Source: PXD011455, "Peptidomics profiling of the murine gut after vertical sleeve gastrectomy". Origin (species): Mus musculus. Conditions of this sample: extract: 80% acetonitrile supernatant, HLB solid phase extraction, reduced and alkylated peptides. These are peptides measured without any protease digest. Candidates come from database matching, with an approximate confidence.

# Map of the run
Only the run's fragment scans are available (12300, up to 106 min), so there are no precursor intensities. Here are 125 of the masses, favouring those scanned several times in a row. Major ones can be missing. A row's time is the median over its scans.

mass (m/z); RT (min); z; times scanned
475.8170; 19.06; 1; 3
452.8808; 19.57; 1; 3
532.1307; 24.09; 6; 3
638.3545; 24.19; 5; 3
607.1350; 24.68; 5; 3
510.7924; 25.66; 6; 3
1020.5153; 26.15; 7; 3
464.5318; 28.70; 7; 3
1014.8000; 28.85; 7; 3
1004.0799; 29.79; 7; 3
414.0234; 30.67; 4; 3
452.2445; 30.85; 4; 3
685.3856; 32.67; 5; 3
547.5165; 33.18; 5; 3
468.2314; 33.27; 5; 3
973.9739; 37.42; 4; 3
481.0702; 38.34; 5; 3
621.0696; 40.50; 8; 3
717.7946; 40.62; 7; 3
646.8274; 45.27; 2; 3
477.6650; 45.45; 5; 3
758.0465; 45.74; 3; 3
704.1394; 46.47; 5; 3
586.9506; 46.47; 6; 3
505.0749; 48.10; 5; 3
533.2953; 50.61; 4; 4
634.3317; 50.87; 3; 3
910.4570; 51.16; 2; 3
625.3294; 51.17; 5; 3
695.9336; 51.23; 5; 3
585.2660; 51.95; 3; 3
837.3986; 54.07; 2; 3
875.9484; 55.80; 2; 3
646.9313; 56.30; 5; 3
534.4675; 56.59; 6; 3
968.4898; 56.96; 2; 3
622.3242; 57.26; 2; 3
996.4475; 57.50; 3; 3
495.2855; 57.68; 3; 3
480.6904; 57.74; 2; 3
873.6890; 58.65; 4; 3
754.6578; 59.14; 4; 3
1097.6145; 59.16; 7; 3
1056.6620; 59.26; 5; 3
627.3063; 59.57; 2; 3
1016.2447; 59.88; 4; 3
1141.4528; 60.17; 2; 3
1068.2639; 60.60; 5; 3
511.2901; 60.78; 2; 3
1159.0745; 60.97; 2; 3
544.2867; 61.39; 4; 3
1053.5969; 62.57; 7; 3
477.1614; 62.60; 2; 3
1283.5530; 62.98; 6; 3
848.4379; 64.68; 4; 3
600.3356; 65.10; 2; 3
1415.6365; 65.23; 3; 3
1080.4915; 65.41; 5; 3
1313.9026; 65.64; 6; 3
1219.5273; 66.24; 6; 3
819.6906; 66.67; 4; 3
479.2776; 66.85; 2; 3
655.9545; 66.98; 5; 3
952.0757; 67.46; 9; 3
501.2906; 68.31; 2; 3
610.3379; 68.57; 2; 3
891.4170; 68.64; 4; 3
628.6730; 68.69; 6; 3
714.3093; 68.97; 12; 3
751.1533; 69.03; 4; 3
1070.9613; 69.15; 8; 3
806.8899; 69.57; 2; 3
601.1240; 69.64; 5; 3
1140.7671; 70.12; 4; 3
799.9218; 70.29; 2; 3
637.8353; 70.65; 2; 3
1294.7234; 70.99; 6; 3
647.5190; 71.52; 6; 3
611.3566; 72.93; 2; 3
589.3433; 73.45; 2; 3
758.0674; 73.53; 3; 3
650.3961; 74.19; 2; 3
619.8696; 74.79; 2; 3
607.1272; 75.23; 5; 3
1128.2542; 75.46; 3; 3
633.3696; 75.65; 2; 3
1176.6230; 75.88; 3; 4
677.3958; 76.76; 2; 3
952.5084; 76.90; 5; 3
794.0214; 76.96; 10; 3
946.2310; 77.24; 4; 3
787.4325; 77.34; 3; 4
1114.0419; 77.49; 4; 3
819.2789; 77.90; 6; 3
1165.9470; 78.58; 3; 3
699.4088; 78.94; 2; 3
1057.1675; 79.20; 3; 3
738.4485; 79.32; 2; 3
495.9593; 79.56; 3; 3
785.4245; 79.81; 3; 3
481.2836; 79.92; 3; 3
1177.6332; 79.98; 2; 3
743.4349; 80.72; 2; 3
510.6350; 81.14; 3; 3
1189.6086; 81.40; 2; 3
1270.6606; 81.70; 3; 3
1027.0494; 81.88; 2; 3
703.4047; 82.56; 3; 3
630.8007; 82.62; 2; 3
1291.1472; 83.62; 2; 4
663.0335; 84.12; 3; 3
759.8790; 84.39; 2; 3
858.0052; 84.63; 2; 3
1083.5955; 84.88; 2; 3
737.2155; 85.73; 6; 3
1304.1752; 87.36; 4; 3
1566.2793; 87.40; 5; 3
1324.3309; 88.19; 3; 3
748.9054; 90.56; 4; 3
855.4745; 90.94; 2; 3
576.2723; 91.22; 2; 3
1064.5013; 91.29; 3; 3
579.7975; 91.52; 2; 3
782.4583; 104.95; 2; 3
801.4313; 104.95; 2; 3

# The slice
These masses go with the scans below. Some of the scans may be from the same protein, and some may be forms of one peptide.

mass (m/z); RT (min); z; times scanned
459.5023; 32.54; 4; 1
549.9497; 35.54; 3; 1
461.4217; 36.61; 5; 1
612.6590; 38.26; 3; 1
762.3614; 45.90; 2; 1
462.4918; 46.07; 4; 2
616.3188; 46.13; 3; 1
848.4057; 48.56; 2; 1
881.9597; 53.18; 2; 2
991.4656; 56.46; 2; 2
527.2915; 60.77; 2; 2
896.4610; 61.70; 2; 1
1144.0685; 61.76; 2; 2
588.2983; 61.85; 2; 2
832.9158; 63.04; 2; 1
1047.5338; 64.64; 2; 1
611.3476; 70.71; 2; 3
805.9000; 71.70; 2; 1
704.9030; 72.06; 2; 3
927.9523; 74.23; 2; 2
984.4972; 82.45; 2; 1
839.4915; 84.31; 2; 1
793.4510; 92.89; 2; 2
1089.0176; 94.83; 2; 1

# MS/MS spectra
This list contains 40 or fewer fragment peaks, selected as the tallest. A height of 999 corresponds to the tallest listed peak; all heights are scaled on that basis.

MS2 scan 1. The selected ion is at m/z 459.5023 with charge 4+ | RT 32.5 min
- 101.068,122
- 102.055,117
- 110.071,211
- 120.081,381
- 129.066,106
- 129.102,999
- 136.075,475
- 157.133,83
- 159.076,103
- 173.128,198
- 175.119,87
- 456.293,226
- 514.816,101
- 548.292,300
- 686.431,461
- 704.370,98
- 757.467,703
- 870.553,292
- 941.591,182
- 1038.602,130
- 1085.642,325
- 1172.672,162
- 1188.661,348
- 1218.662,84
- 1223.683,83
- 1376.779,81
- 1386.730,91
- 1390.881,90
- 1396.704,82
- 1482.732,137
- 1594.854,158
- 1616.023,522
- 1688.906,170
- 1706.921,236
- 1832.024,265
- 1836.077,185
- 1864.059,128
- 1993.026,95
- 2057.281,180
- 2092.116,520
Annotated peaks:
y7	686.43
y8 +A	757.47
y9 +I	870.55
y10 +A	941.59
y11++ +S	514.82
y12 +G	1085.64
y13 +S	1172.67
y18	1706.92
b2 +GA	129.07
y4-NH3	456.29
y18-H2O	1688.91
imm(F)	120.08
Candidate peptides:
- GASRGFSSGSAIAGGVKRVA (prob. 90%)

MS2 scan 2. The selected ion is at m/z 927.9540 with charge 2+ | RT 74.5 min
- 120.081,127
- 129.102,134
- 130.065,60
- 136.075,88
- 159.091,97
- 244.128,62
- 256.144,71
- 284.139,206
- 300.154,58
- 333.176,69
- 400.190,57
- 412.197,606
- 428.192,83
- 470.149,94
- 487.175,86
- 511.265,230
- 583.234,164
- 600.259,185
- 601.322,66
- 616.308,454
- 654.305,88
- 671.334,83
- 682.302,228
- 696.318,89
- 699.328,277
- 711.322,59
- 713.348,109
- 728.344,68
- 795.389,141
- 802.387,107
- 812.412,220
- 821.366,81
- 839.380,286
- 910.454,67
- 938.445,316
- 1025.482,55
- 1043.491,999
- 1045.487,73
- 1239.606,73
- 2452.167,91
Annotated peaks:
y3 +QVS	333.18
y5 +PW	616.31
y6 +W	802.39
y9 +PGS	1043.49
b7	699.33
b8 +I	812.41
b12	1239.61
y9-H2O	1025.48
b7-NH3	682.30
b8-NH3	795.39
a7	671.33
internal-WP-CO	256.14
internal-WP	284.14
internal-DAI	300.15
internal-PWQ	412.20
internal-PGSW	428.19
internal-PWQV	511.27
internal-PGSWPW	711.32
imm(W)	159.09
Candidate peptides:
- IVNGEDAIPGSWPWQVS (prob. 90%)

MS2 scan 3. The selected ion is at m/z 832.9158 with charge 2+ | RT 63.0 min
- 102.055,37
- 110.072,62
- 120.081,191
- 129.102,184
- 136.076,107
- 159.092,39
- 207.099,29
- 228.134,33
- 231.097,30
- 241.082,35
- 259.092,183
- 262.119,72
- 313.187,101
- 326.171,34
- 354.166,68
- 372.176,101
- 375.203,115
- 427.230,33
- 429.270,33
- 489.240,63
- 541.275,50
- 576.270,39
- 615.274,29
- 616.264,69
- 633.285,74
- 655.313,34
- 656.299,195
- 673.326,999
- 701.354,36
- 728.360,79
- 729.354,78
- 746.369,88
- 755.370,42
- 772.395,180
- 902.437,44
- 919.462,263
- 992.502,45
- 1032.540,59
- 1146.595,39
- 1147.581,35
Annotated peaks:
y5	489.24
y6 +S	576.27
y7 +P	673.33
y8 +V	772.40
y9 +F	919.46
y10 +I	1032.54
y11 +N	1146.60
b2 +EE	259.09
b3 +I	372.18
b5 +FN	633.29
b6 +I	746.37
b8 +FV	992.50
y7-H2O	655.31
y7-NH3	656.30
y8-NH3	755.37
y9-NH3	902.44
b2-H2O	241.08
b3-H2O	354.17
b5-H2O	615.27
b5-NH3	616.26
b6-H2O	728.36
b6-NH3	729.35
b12-NH3++	701.35
a1	102.06
a2	231.10
internal-NI	228.13
internal-FN	262.12
internal-PSK	313.19
internal-IFN	375.20
internal-PSKN	427.23
internal-PSKNGG	541.28
imm(F)	120.08
Candidate peptides:
- EEIFNIFVPSKNGGN (prob. 99%)

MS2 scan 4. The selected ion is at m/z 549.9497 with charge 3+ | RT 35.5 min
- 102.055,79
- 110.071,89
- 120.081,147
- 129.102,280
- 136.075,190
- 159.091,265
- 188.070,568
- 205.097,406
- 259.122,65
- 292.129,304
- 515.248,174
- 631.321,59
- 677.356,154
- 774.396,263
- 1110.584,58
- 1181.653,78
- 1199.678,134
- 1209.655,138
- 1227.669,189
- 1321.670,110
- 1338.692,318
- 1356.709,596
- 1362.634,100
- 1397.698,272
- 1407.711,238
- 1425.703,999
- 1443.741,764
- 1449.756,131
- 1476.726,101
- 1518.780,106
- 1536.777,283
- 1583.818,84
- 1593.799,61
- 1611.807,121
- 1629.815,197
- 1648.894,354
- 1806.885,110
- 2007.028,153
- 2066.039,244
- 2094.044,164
Annotated peaks:
y1 +W	205.10
y2 +S	292.13
y13	1518.78
b11	1227.67
b12 +E	1356.71
b13 +S	1443.74
b10-H2O	1110.58
b11-H2O	1209.66
b12-H2O	1338.69
a1	102.06
a11	1199.68
imm(W)	159.09
Candidate peptides:
- EDIARKSKAEVESW (prob. 90%)

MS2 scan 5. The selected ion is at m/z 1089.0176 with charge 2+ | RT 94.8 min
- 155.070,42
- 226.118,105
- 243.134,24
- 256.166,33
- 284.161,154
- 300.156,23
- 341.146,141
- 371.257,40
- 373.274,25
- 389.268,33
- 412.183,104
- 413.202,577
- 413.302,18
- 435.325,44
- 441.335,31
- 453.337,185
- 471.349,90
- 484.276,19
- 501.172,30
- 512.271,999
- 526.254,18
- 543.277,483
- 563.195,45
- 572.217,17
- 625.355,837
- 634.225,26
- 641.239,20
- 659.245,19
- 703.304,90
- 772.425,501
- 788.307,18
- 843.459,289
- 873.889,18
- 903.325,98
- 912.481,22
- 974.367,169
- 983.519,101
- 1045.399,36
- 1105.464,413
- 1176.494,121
Annotated peaks:
y5	543.28
y6 +C(cam)	703.30
y10	1105.46
y11 +A	1176.49
b3 +(ac)-AGL	284.16
b4 +E	413.20
b5 +V	512.27
b6 +L	625.36
b7 +F	772.43
b8 +A	843.46
y3-H2O	300.16
y5-NH3	526.25
b9-H2O	912.48
b10-H2O	983.52
a3	256.17
a5	484.28
internal-PQ	226.12
internal-LE	243.13
internal-PQD	341.15
internal-PQDA	412.18
internal-PSMSC(cam)	563.20
Candidate peptides:
- (ac)-AGLEVLFASAAPSMSC(cam)PQDAL (prob. 99%)

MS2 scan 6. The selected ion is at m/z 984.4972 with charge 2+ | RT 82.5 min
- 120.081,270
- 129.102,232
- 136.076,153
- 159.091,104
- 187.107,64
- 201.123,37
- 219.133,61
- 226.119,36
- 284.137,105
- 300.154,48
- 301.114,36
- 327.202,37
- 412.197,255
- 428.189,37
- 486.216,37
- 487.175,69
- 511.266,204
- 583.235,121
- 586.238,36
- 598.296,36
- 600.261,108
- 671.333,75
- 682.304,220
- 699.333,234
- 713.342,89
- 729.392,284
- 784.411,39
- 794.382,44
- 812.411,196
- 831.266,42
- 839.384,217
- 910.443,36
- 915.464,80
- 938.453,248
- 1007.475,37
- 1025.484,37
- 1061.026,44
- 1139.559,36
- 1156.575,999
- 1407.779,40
Compared with scan 2, this peptide measures about 113.09 Da heavier. The peaks in common include scan 2's b7 and b8. Shifted by that mass: scan 2's y5 to 729.39 (y6 here), y6 to 915.46 (y7 here), y9 to 1156.58 (y10 here).
Annotated peaks:
y2 +SL	219.13
y6	729.39
y7 +W	915.46
y10 +PGS	1156.58
b3 +IVN	327.20
b7	699.33
b8 +I	812.41
y2-H2O	201.12
y10-NH3	1139.56
b7-NH3	682.30
a7	671.33
internal-VS	187.11
internal-WP	284.14
internal-DAI	300.15
internal-NGE	301.11
internal-PWQ	412.20
internal-PGSW	428.19
internal-PWQV	511.27
internal-PWQVS	598.30
imm(W)	159.09
Candidate peptides:
- IVNGEDAIPGSWPWQVSL (prob. 90%)

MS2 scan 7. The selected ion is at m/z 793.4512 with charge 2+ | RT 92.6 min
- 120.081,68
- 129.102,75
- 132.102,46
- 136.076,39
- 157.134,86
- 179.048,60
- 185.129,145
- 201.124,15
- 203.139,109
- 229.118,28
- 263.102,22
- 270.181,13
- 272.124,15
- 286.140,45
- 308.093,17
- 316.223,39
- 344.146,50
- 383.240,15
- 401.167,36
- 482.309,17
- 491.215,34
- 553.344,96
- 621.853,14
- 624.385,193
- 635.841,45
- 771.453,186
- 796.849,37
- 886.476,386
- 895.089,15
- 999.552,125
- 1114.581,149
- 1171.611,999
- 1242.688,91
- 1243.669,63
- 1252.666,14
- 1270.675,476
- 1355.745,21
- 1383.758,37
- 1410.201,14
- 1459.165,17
Annotated peaks:
y1 +L	132.10
y2 +A	203.14
y3 +L	316.22
b3 +(ac)-ALR	383.24
b4 +V	482.31
b5 +A	553.34
b6 +A	624.39
b7 +F	771.45
b8 +D	886.48
b9 +L	999.55
b10 +D	1114.58
b11 +G	1171.61
b12 +V	1270.68
b12++	635.84
b13 +L	1383.76
y2-H2O	185.13
b12-H2O	1252.67
a12	1242.69
internal-DL-CO	201.12
internal-DL	229.12
internal-FD	263.10
internal-GVL	270.18
internal-DGV	272.12
internal-LDG	286.14
internal-DLD	344.15
internal-DLDG	401.17
internal-FDLD	491.22
imm(F)	120.08
Candidate peptides:
- (ac)-ALRVAAFDLDGVLAL (prob. 99%)

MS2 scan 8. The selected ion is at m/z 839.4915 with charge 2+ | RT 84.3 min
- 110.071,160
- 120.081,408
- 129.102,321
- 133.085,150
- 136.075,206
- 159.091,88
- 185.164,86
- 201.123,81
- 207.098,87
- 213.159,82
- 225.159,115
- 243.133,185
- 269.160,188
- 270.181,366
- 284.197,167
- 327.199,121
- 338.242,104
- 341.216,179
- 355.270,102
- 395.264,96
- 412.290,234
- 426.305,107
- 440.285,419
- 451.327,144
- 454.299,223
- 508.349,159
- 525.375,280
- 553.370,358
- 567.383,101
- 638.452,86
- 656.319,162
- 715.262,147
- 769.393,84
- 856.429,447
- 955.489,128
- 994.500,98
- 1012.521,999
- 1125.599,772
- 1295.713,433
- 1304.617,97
Annotated peaks:
y2 +HL	269.16
y6	656.32
y7 +I	769.39
y8 +S	856.43
y9 +V	955.49
y10 +G	1012.52
y11 +L	1125.60
y13 +GI	1295.71
b3 +VGL	270.18
b5 +LG	440.29
b6 +I	553.37
y10-H2O	994.50
a2	129.10
a5	412.29
a6	525.38
internal-SI	201.12
internal-GLL	284.20
internal-GLLG	341.22
imm(H)	110.07
Candidate peptides:
- VGLLGILGVSIC(cam)GGIHL (prob. 99%)

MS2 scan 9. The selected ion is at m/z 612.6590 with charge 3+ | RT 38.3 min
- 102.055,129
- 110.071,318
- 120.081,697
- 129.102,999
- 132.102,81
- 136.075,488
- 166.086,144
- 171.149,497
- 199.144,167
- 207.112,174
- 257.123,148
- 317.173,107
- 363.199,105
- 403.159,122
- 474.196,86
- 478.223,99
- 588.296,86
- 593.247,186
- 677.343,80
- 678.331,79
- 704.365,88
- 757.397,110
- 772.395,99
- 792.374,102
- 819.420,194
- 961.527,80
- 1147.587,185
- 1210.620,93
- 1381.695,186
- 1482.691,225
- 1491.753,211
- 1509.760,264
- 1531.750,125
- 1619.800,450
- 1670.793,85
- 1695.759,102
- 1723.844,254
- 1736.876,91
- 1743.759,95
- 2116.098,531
Annotated peaks:
y7	677.34
y10 +GKV	961.53
y13 +YAW	1381.70
y14 +Q	1509.76
y15++ +Q	819.42
y16 +V	1736.88
b2 +VV	199.14
y14-H2O	1491.75
y15-H2O	1619.80
a2	171.15
imm(E)	102.06
imm(Y)	136.08
Candidate peptides:
- VVQQYAWGKVGSKSEVA (prob. 90%)

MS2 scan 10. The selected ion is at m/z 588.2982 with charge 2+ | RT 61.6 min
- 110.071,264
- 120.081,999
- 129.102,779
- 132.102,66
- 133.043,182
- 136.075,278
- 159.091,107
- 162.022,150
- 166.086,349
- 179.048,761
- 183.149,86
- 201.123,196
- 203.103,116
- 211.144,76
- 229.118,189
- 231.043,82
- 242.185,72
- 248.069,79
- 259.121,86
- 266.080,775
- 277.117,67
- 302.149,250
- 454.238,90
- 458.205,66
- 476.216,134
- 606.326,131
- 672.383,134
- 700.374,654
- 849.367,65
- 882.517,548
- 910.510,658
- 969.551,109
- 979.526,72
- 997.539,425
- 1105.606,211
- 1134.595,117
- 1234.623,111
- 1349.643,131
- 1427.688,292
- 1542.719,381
Annotated peaks:
y1 +C(cam)	179.05
y2 +S	266.08
y4 +PL	476.22
b4	454.24
b6 +VF	700.37
b8 +PL	910.51
b9 +S	997.54
y2-H2O	248.07
y4-H2O	458.21
b9-H2O	979.53
a6	672.38
a8	882.52
a9	969.55
internal-PL-CO	183.15
internal-LS	201.12
internal-PL	211.14
imm(F)	120.08
imm(C(cam))	133.04
Candidate peptides:
- (ac)-ASPRVFPLSC(cam) (prob. 90%)

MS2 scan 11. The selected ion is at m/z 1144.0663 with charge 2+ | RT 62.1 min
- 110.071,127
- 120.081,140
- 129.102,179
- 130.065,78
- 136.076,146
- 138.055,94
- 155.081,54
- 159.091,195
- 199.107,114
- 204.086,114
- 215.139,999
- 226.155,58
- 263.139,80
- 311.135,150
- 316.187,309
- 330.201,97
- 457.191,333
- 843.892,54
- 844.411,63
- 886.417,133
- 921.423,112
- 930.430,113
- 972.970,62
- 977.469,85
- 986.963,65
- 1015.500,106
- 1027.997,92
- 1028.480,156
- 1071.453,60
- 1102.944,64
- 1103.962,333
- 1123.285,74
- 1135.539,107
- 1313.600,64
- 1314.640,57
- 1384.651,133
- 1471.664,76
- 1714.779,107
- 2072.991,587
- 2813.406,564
Annotated peaks:
y2 +PV	215.14
y3 +T	316.19
b2 +PT	199.11
b4 +EE	457.19
b17++	886.42
b20 +SIT	2072.99
b18-NH3++	921.42
b19-H2O++	977.47
b20-H2O++	1028.00
b20-NH3++	1028.48
p-NH3++	1135.54
internal-PK	226.16
imm(W)	159.09
Candidate peptides:
- PTEEPKLGSTC(cam)LASGWGSITPV (prob. 90%)

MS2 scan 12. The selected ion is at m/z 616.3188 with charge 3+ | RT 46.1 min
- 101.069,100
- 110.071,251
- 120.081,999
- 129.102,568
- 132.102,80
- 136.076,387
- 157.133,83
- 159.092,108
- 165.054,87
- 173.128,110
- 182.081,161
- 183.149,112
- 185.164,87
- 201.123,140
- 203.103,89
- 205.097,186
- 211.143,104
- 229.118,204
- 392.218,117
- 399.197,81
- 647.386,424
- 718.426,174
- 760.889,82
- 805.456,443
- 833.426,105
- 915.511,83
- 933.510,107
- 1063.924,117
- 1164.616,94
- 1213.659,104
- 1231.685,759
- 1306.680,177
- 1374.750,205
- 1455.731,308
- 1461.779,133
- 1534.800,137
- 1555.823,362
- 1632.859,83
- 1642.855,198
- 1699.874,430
Annotated peaks:
y1 +Y	182.08
y3 +PL	392.22
y12	1555.82
y13 +S	1642.86
y14 +G	1699.87
b2 +FG	205.10
b12	1455.73
b11-H2O	1306.68
internal-PI-CO	183.15
internal-PI	211.14
imm(Q)	101.07
imm(H)	110.07
imm(F)	120.08
imm(Y)	136.08
Candidate peptides:
- FGSPIRQLC(cam)KHMPLY (prob. 90%)

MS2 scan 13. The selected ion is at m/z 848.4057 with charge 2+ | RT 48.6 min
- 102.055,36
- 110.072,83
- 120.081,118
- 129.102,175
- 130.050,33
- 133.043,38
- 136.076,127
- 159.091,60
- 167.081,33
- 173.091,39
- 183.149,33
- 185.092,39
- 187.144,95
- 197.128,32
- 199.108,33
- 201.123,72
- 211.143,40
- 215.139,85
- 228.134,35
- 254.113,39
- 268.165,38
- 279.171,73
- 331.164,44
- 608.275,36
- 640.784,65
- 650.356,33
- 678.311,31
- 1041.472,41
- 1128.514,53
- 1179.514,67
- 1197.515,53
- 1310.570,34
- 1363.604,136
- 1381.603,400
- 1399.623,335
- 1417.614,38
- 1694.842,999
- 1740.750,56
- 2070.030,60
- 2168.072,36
Annotated peaks:
y2 +IF	279.17
b2 +AT	173.09
b6	650.36
b10	1041.47
b11 +S	1128.51
b12++ +S	608.28
b14 +TT	1417.61
b3-H2O	268.17
b12-H2O	1197.52
b14-H2O	1399.62
imm(H)	110.07
imm(F)	120.08
imm(C(cam))	133.04
Candidate peptides:
- ATINIHSGSC(cam)SSTTIF (prob. 90%)

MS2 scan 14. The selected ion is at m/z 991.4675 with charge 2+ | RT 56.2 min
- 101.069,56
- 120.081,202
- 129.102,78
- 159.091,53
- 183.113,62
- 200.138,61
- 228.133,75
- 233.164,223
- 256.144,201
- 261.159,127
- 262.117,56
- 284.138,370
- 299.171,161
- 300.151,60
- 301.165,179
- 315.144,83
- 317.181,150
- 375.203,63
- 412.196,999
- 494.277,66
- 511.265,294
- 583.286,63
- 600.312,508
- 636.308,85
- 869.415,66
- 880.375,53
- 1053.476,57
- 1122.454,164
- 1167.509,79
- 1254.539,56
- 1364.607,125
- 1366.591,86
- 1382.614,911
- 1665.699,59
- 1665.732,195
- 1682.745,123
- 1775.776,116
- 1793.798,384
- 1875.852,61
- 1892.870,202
Annotated peaks:
y3 +QVA	317.18
y5 +PW	600.31
b2 +IF	261.16
b4 +GG	375.20
b6 +FN	636.31
b9 +C(cam)EK	1053.48
b10 +N	1167.51
b11 +S	1254.54
b12 +Q	1382.61
b14 +PW	1665.73
b15 +Q	1793.80
b16 +V	1892.87
y3-H2O	299.17
y3-NH3	300.15
y5-NH3	583.29
b12-H2O	1364.61
b15-H2O	1775.78
b16-NH3	1875.85
a2	233.16
internal-QV-CO	200.14
internal-QV	228.13
internal-PW-CO	256.14
internal-FN	262.12
internal-PW	284.14
internal-WQ	315.14
internal-QPW	412.20
internal-PWQV	511.27
imm(F)	120.08
imm(W)	159.09
Candidate peptides:
- IFGGFNC(cam)EKNSQPWQVA (prob. 99%)

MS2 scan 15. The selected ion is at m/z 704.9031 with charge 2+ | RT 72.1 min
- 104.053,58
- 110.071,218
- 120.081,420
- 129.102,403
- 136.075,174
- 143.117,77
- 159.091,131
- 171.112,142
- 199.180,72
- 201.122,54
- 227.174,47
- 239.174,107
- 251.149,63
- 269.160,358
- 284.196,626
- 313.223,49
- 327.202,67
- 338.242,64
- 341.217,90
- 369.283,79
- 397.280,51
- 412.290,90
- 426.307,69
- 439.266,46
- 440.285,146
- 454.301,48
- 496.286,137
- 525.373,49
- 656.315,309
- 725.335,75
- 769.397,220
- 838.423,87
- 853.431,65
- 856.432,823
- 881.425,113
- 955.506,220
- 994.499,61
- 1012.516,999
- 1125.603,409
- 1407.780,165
Against scan 8, this peptide measures about 269.18 Da lighter. Recurring here: scan 8's y2, y6, y7, y8, y9, y10 and y11. Shifted by that mass: that scan's b5 to 171.11 (b2 here), b6 to 284.20 (b3 here).
Annotated peaks:
y2 +HL	269.16
y4 +GI	439.27
y5 +G	496.29
y6 +C(cam)	656.32
y7 +I	769.40
y8 +S	856.43
y9 +V	955.51
y10 +G	1012.52
y11 +L	1125.60
b2 +LG	171.11
b3 +I	284.20
b4 +L	397.28
b5 +G	454.30
y2-H2O	251.15
y8-H2O	838.42
a2	143.12
a4	369.28
a5	426.31
internal-IL-CO	199.18
internal-SI	201.12
internal-IL	227.17
internal-GILG	341.22
imm(H)	110.07
Candidate peptides:
- LGILGVSIC(cam)GGIHL (prob. 99%)

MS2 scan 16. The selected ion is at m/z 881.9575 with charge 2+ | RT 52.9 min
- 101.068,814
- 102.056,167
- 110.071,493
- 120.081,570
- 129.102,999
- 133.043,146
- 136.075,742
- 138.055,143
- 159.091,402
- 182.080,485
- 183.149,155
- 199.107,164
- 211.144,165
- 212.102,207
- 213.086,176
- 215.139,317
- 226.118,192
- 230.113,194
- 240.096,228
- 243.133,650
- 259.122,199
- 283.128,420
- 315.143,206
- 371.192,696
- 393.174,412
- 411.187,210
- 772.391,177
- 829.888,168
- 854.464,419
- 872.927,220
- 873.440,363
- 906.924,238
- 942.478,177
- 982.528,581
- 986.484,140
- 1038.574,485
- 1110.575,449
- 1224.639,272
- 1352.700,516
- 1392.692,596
Annotated peaks:
y1 +Y	182.08
y2 +T	283.13
y3 +Q	411.19
y11	1392.69
b2 +IE	243.13
b3 +Q	371.19
b9	1038.57
b10 +W	1224.64
b11 +Q	1352.70
y3-H2O	393.17
a2	215.14
p-NH3++	873.44
internal-PI-CO	183.15
internal-PI	211.14
internal-QT-H2O	212.10
internal-QP	226.12
internal-QT	230.11
internal-WQ	315.14
imm(E)	102.06
imm(Y)	136.08
imm(W)	159.09
Candidate peptides:
- IEQPIKVTEWQQTY (prob. 99%)

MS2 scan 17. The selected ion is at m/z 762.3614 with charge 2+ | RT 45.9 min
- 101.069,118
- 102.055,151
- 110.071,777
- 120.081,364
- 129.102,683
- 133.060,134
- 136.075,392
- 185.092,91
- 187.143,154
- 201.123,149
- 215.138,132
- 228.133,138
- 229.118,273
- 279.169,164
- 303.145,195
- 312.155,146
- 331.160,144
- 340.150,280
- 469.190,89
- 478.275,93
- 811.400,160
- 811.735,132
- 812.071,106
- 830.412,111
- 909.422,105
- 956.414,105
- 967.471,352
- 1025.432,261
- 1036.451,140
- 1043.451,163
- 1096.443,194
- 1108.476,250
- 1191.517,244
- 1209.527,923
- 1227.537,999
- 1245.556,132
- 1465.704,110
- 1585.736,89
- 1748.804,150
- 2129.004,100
Against scan 13, this peptide measures about 172.09 Da lighter. The peaks in common include scan 13's y2. Moved by the same mass: that scan's b6 to 478.28 (b4 here), b11 to 956.41 (b9 here).
Annotated peaks:
y2 +IF	279.17
b2 +IN	228.13
b4 +IH	478.28
b9	956.41
b10 +S	1043.45
b12 +TT	1245.56
b12-H2O	1227.54
imm(H)	110.07
imm(F)	120.08
Candidate peptides:
- INIHSGSC(cam)SSTTIF (prob. 90%)

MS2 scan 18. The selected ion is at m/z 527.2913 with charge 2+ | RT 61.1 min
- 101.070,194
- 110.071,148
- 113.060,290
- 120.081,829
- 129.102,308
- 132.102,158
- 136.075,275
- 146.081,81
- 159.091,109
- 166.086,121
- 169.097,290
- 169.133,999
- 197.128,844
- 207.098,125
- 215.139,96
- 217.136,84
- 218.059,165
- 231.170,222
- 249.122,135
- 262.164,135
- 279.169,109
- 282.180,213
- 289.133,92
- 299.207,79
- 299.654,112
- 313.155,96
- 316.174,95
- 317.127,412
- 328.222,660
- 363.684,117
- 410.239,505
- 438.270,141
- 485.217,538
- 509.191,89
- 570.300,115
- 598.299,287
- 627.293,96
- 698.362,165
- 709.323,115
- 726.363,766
Annotated peaks:
y1 +L	132.10
y2 +V	231.17
y3 +P	328.22
b2 +C(cam)G	218.06
b3 +V	317.13
b5 +PA	485.22
b6 +I	598.30
b7 +Q	726.36
y4-H2O	438.27
a3	289.13
a7	698.36
internal-PAI	282.18
internal-PAIQ	410.24
imm(Q)	101.07
Candidate peptides:
- C(cam)GVPAIQPVL (prob. 99%)

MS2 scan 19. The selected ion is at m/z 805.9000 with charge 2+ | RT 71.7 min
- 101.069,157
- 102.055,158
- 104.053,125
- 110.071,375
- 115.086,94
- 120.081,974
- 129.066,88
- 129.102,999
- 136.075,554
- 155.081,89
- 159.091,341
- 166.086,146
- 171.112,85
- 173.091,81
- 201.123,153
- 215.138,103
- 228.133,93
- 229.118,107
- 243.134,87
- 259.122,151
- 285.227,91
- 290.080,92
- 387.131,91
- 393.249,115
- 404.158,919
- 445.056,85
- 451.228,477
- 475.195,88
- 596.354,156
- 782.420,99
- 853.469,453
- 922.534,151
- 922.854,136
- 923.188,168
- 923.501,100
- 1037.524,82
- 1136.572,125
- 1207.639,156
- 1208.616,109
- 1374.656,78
Annotated peaks:
y3 +PQC(cam)	404.16
y4 +A	475.20
b5	596.35
b7 +WA	853.47
b10 +PWA	1207.64
y2-NH3	290.08
y3-NH3	387.13
imm(Q)	101.07
imm(H)	110.07
imm(F)	120.08
imm(W)	159.09
Candidate peptides:
- LVVHFWAPWAPQC(cam) (prob. 90%)

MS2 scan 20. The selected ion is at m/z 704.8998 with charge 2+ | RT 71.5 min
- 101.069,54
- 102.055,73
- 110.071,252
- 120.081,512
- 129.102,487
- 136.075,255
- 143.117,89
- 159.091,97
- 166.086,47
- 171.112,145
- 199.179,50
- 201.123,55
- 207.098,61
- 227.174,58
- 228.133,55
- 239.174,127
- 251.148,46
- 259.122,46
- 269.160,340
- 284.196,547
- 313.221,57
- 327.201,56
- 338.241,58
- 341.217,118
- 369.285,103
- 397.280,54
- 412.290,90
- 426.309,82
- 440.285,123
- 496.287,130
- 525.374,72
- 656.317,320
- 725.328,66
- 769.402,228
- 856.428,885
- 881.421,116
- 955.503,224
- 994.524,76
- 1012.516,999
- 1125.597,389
Same precursor as scan 15. Shared peaks include scan 15's y2, y5, y6, y7, y8, y9, y10 and y11.
Annotated peaks:
y2 +HL	269.16
y5 +GGI	496.29
y6 +C(cam)	656.32
y7 +I	769.40
y8 +S	856.43
y9 +V	955.50
y10 +G	1012.52
y11 +L	1125.60
b2 +LG	171.11
b3 +I	284.20
b4 +L	397.28
y2-H2O	251.15
a2	143.12
a4	369.29
internal-IL-CO	199.18
internal-SI	201.12
internal-IL	227.17
internal-GGI	228.13
internal-GILG	341.22
imm(H)	110.07
Candidate peptides:
- LGILGVSIC(cam)GGIHL (prob. 99%)

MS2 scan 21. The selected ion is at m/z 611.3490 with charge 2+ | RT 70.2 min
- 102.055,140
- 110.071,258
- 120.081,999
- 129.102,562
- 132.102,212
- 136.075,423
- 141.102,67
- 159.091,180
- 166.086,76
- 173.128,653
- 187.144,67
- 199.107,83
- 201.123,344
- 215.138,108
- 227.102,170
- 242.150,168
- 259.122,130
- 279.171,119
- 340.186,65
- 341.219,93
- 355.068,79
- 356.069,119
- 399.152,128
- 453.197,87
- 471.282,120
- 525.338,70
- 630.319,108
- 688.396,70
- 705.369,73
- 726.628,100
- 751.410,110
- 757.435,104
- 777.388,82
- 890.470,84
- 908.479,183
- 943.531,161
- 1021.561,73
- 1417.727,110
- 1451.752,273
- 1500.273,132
Annotated peaks:
y1 +L	132.10
y2 +F	279.17
y7	908.48
y8 +I	1021.56
b2 +SL	201.12
b7	757.44
b8 +W	943.53
y7-H2O	890.47
b5-H2O	525.34
a2	173.13
internal-IT-CO	187.14
internal-IT	215.14
imm(F)	120.08
imm(W)	159.09
Candidate peptides:
- SLITKVDWFL (prob. 90%)

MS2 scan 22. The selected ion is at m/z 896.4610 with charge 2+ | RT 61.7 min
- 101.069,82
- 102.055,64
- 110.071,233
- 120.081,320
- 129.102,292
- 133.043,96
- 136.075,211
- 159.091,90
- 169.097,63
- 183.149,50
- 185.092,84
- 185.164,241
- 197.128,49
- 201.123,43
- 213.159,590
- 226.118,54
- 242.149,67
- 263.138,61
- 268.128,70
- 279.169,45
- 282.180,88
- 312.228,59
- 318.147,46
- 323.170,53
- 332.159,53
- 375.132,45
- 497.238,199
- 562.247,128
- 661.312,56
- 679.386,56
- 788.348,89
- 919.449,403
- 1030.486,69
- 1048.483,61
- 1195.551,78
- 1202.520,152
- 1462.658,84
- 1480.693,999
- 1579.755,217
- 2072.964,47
Annotated peaks:
y2 +FL	279.17
y8	919.45
y9 +E	1048.48
y10 +F	1195.55
y13 +PST	1480.69
y14 +V	1579.76
b2 +IV	213.16
b3 +V	312.23
y5-H2O	562.25
y9-H2O	1030.49
a2	185.16
internal-PS	185.09
internal-VP	197.13
imm(E)	102.06
imm(F)	120.08
Candidate peptides:
- IVVPSTFEPNKEGDFL (prob. 90%)

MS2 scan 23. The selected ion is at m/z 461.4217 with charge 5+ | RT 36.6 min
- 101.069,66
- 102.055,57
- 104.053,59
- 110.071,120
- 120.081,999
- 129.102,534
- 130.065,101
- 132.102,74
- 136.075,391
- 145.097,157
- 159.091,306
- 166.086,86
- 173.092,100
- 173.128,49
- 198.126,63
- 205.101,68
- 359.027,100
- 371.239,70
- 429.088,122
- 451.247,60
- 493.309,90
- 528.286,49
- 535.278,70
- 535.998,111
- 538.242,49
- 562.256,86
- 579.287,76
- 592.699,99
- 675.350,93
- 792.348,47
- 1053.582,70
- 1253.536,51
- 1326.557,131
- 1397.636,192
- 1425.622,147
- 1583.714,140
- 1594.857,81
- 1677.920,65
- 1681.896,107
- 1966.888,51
Annotated peaks:
y1 +F	166.09
y5	579.29
b2 +TA	173.09
b11	1326.56
b12 +V	1425.62
y5-NH3	562.26
y6-NH3	675.35
a2	145.10
a12	1397.64
imm(Q)	101.07
imm(H)	110.07
imm(F)	120.08
imm(Y)	136.08
imm(W)	159.09
Candidate peptides:
- TAAHC(cam)HNDKYQVWLGKNNF (prob. 90%)

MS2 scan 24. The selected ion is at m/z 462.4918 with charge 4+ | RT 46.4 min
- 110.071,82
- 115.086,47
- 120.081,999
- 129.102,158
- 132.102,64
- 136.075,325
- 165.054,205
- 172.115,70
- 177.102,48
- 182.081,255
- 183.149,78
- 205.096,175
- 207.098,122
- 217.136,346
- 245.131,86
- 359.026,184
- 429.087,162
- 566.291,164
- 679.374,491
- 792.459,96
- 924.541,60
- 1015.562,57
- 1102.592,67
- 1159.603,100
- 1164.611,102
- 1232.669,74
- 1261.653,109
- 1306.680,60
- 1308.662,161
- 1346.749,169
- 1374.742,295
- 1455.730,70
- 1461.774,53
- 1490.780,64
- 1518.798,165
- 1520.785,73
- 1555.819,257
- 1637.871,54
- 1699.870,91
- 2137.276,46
Same neutral mass as scan 12, in a different charge state and at about the same time. Recurring here: scan 12's b2, b12, y1, y12 and y14.
Annotated peaks:
y1 +Y	182.08
y12	1555.82
y14 +GS	1699.87
b2 +FG	205.10
b12	1455.73
b11-H2O	1306.68
a2	177.10
imm(H)	110.07
imm(F)	120.08
imm(Y)	136.08
Candidate peptides:
- FGSPIRQLC(cam)KHMPLY (prob. 90%)

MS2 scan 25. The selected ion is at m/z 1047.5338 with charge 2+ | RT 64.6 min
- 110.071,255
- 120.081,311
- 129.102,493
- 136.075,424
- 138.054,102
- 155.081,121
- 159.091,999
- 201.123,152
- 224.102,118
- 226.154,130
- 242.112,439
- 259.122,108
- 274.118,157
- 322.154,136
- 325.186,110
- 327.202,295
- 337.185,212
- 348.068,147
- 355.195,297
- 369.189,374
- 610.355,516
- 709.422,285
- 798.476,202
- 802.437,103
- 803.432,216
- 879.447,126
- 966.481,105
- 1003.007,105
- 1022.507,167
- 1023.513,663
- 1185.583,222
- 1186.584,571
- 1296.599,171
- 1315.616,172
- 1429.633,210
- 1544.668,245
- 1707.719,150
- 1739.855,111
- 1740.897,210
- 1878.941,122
Annotated peaks:
y8	798.48
y16	1739.86
b2 +PG	155.08
b3 +S	242.11
b4 +L	355.20
b9	879.45
b12 +AC(cam)W	1296.60
b19++	1003.01
b3-H2O	224.10
b4-H2O	337.19
a4	327.20
internal-PLN	325.19
internal-PKDVGI	610.36
imm(W)	159.09
Candidate peptides:
- PGSLPLNAEAC(cam)WPKDVGIVA (prob. 90%)

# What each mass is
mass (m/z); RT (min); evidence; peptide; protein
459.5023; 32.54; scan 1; GASRGFSSGSAIAGGVKRVA; Krt4 (or a close relative), a contaminant
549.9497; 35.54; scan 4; EDIARKSKAEVESW; Krt4 (or a close relative), a contaminant
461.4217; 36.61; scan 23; TAAHC(cam)HNDKYQVWLGKNNF; Klk1b5 (or a close relative)
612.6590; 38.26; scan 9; VVQQYAWGKVGSKSEVA; Mpi
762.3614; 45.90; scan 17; INIHSGSC(cam)SSTTIF; Gkn2
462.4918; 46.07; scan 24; FGSPIRQLC(cam)KHMPLY; Gkn2
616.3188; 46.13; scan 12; FGSPIRQLC(cam)KHMPLY; Gkn2
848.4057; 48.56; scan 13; ATINIHSGSC(cam)SSTTIF; Gkn2
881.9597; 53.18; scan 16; IEQPIKVTEWQQTY; Jup
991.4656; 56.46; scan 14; IFGGFNC(cam)EKNSQPWQVA; Klk1b5
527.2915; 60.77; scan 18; C(cam)GVPAIQPVL; Ctrb1
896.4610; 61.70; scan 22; IVVPSTFEPNKEGDFL; Capn1
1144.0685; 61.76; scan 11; PTEEPKLGSTC(cam)LASGWGSITPV; Klk1b5 (or a close relative)
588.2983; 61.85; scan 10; (ac)-ASPRVFPLSC(cam); Mpi
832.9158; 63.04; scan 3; EEIFNIFVPSKNGGN; Gkn2
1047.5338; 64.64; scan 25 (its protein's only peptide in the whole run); PGSLPLNAEAC(cam)WPKDVGIVA; Hmgcs1 (rests on one peptide)
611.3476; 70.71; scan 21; SLITKVDWFL; Gkn2
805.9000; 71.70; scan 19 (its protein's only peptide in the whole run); LVVHFWAPWAPQC(cam); Glrx3 (rests on one peptide)
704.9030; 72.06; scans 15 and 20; LGILGVSIC(cam)GGIHL; Gkn2
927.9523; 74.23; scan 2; IVNGEDAIPGSWPWQVS; Ctrb1
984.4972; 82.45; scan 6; IVNGEDAIPGSWPWQVSL; Ctrb1
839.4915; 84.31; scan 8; VGLLGILGVSIC(cam)GGIHL; Gkn2
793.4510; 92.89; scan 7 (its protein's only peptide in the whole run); (ac)-ALRVAAFDLDGVLAL; Ephx2 (rests on one peptide)
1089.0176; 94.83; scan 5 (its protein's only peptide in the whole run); (ac)-AGLEVLFASAAPSMSC(cam)PQDAL; Psmf1 (rests on one peptide)

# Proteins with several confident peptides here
- Scans 1 and 4: 2 peptides of Keratin, type II cytoskeletal 4 (Krt4, P07744), a common contaminant. These scans cover residues 10-29 and 325-338 of its 525 residues.
- Scans 2, 6 and 18: 3 peptides of Chymotrypsinogen B (Ctrb1, Q9CR35). These scans cover residues 19-28 and 34-51 of its 263 residues.
- Scans 3, 8, 12, 13, 15, 17, 20, 21 and 24: 7 peptides of Gastrokine-2 (Gkn2, Q9CQS6). These scans cover residues 21-35, 49-64, 125-149 and 168-184 of its 184 residues.
- Scans 9 and 10: 2 peptides of Mannose-6-phosphate isomerase (Mpi, Q924M7). These scans cover residues 2-28 of its 423 residues.
- Scans 11, 14 and 23: 3 peptides of Kallikrein 1-related peptidase b5 (Klk1b5, P15945). These scans cover residues 25-41, 62-80 and 142-163 of its 261 residues. 2 of the peptides could also come from a close relative.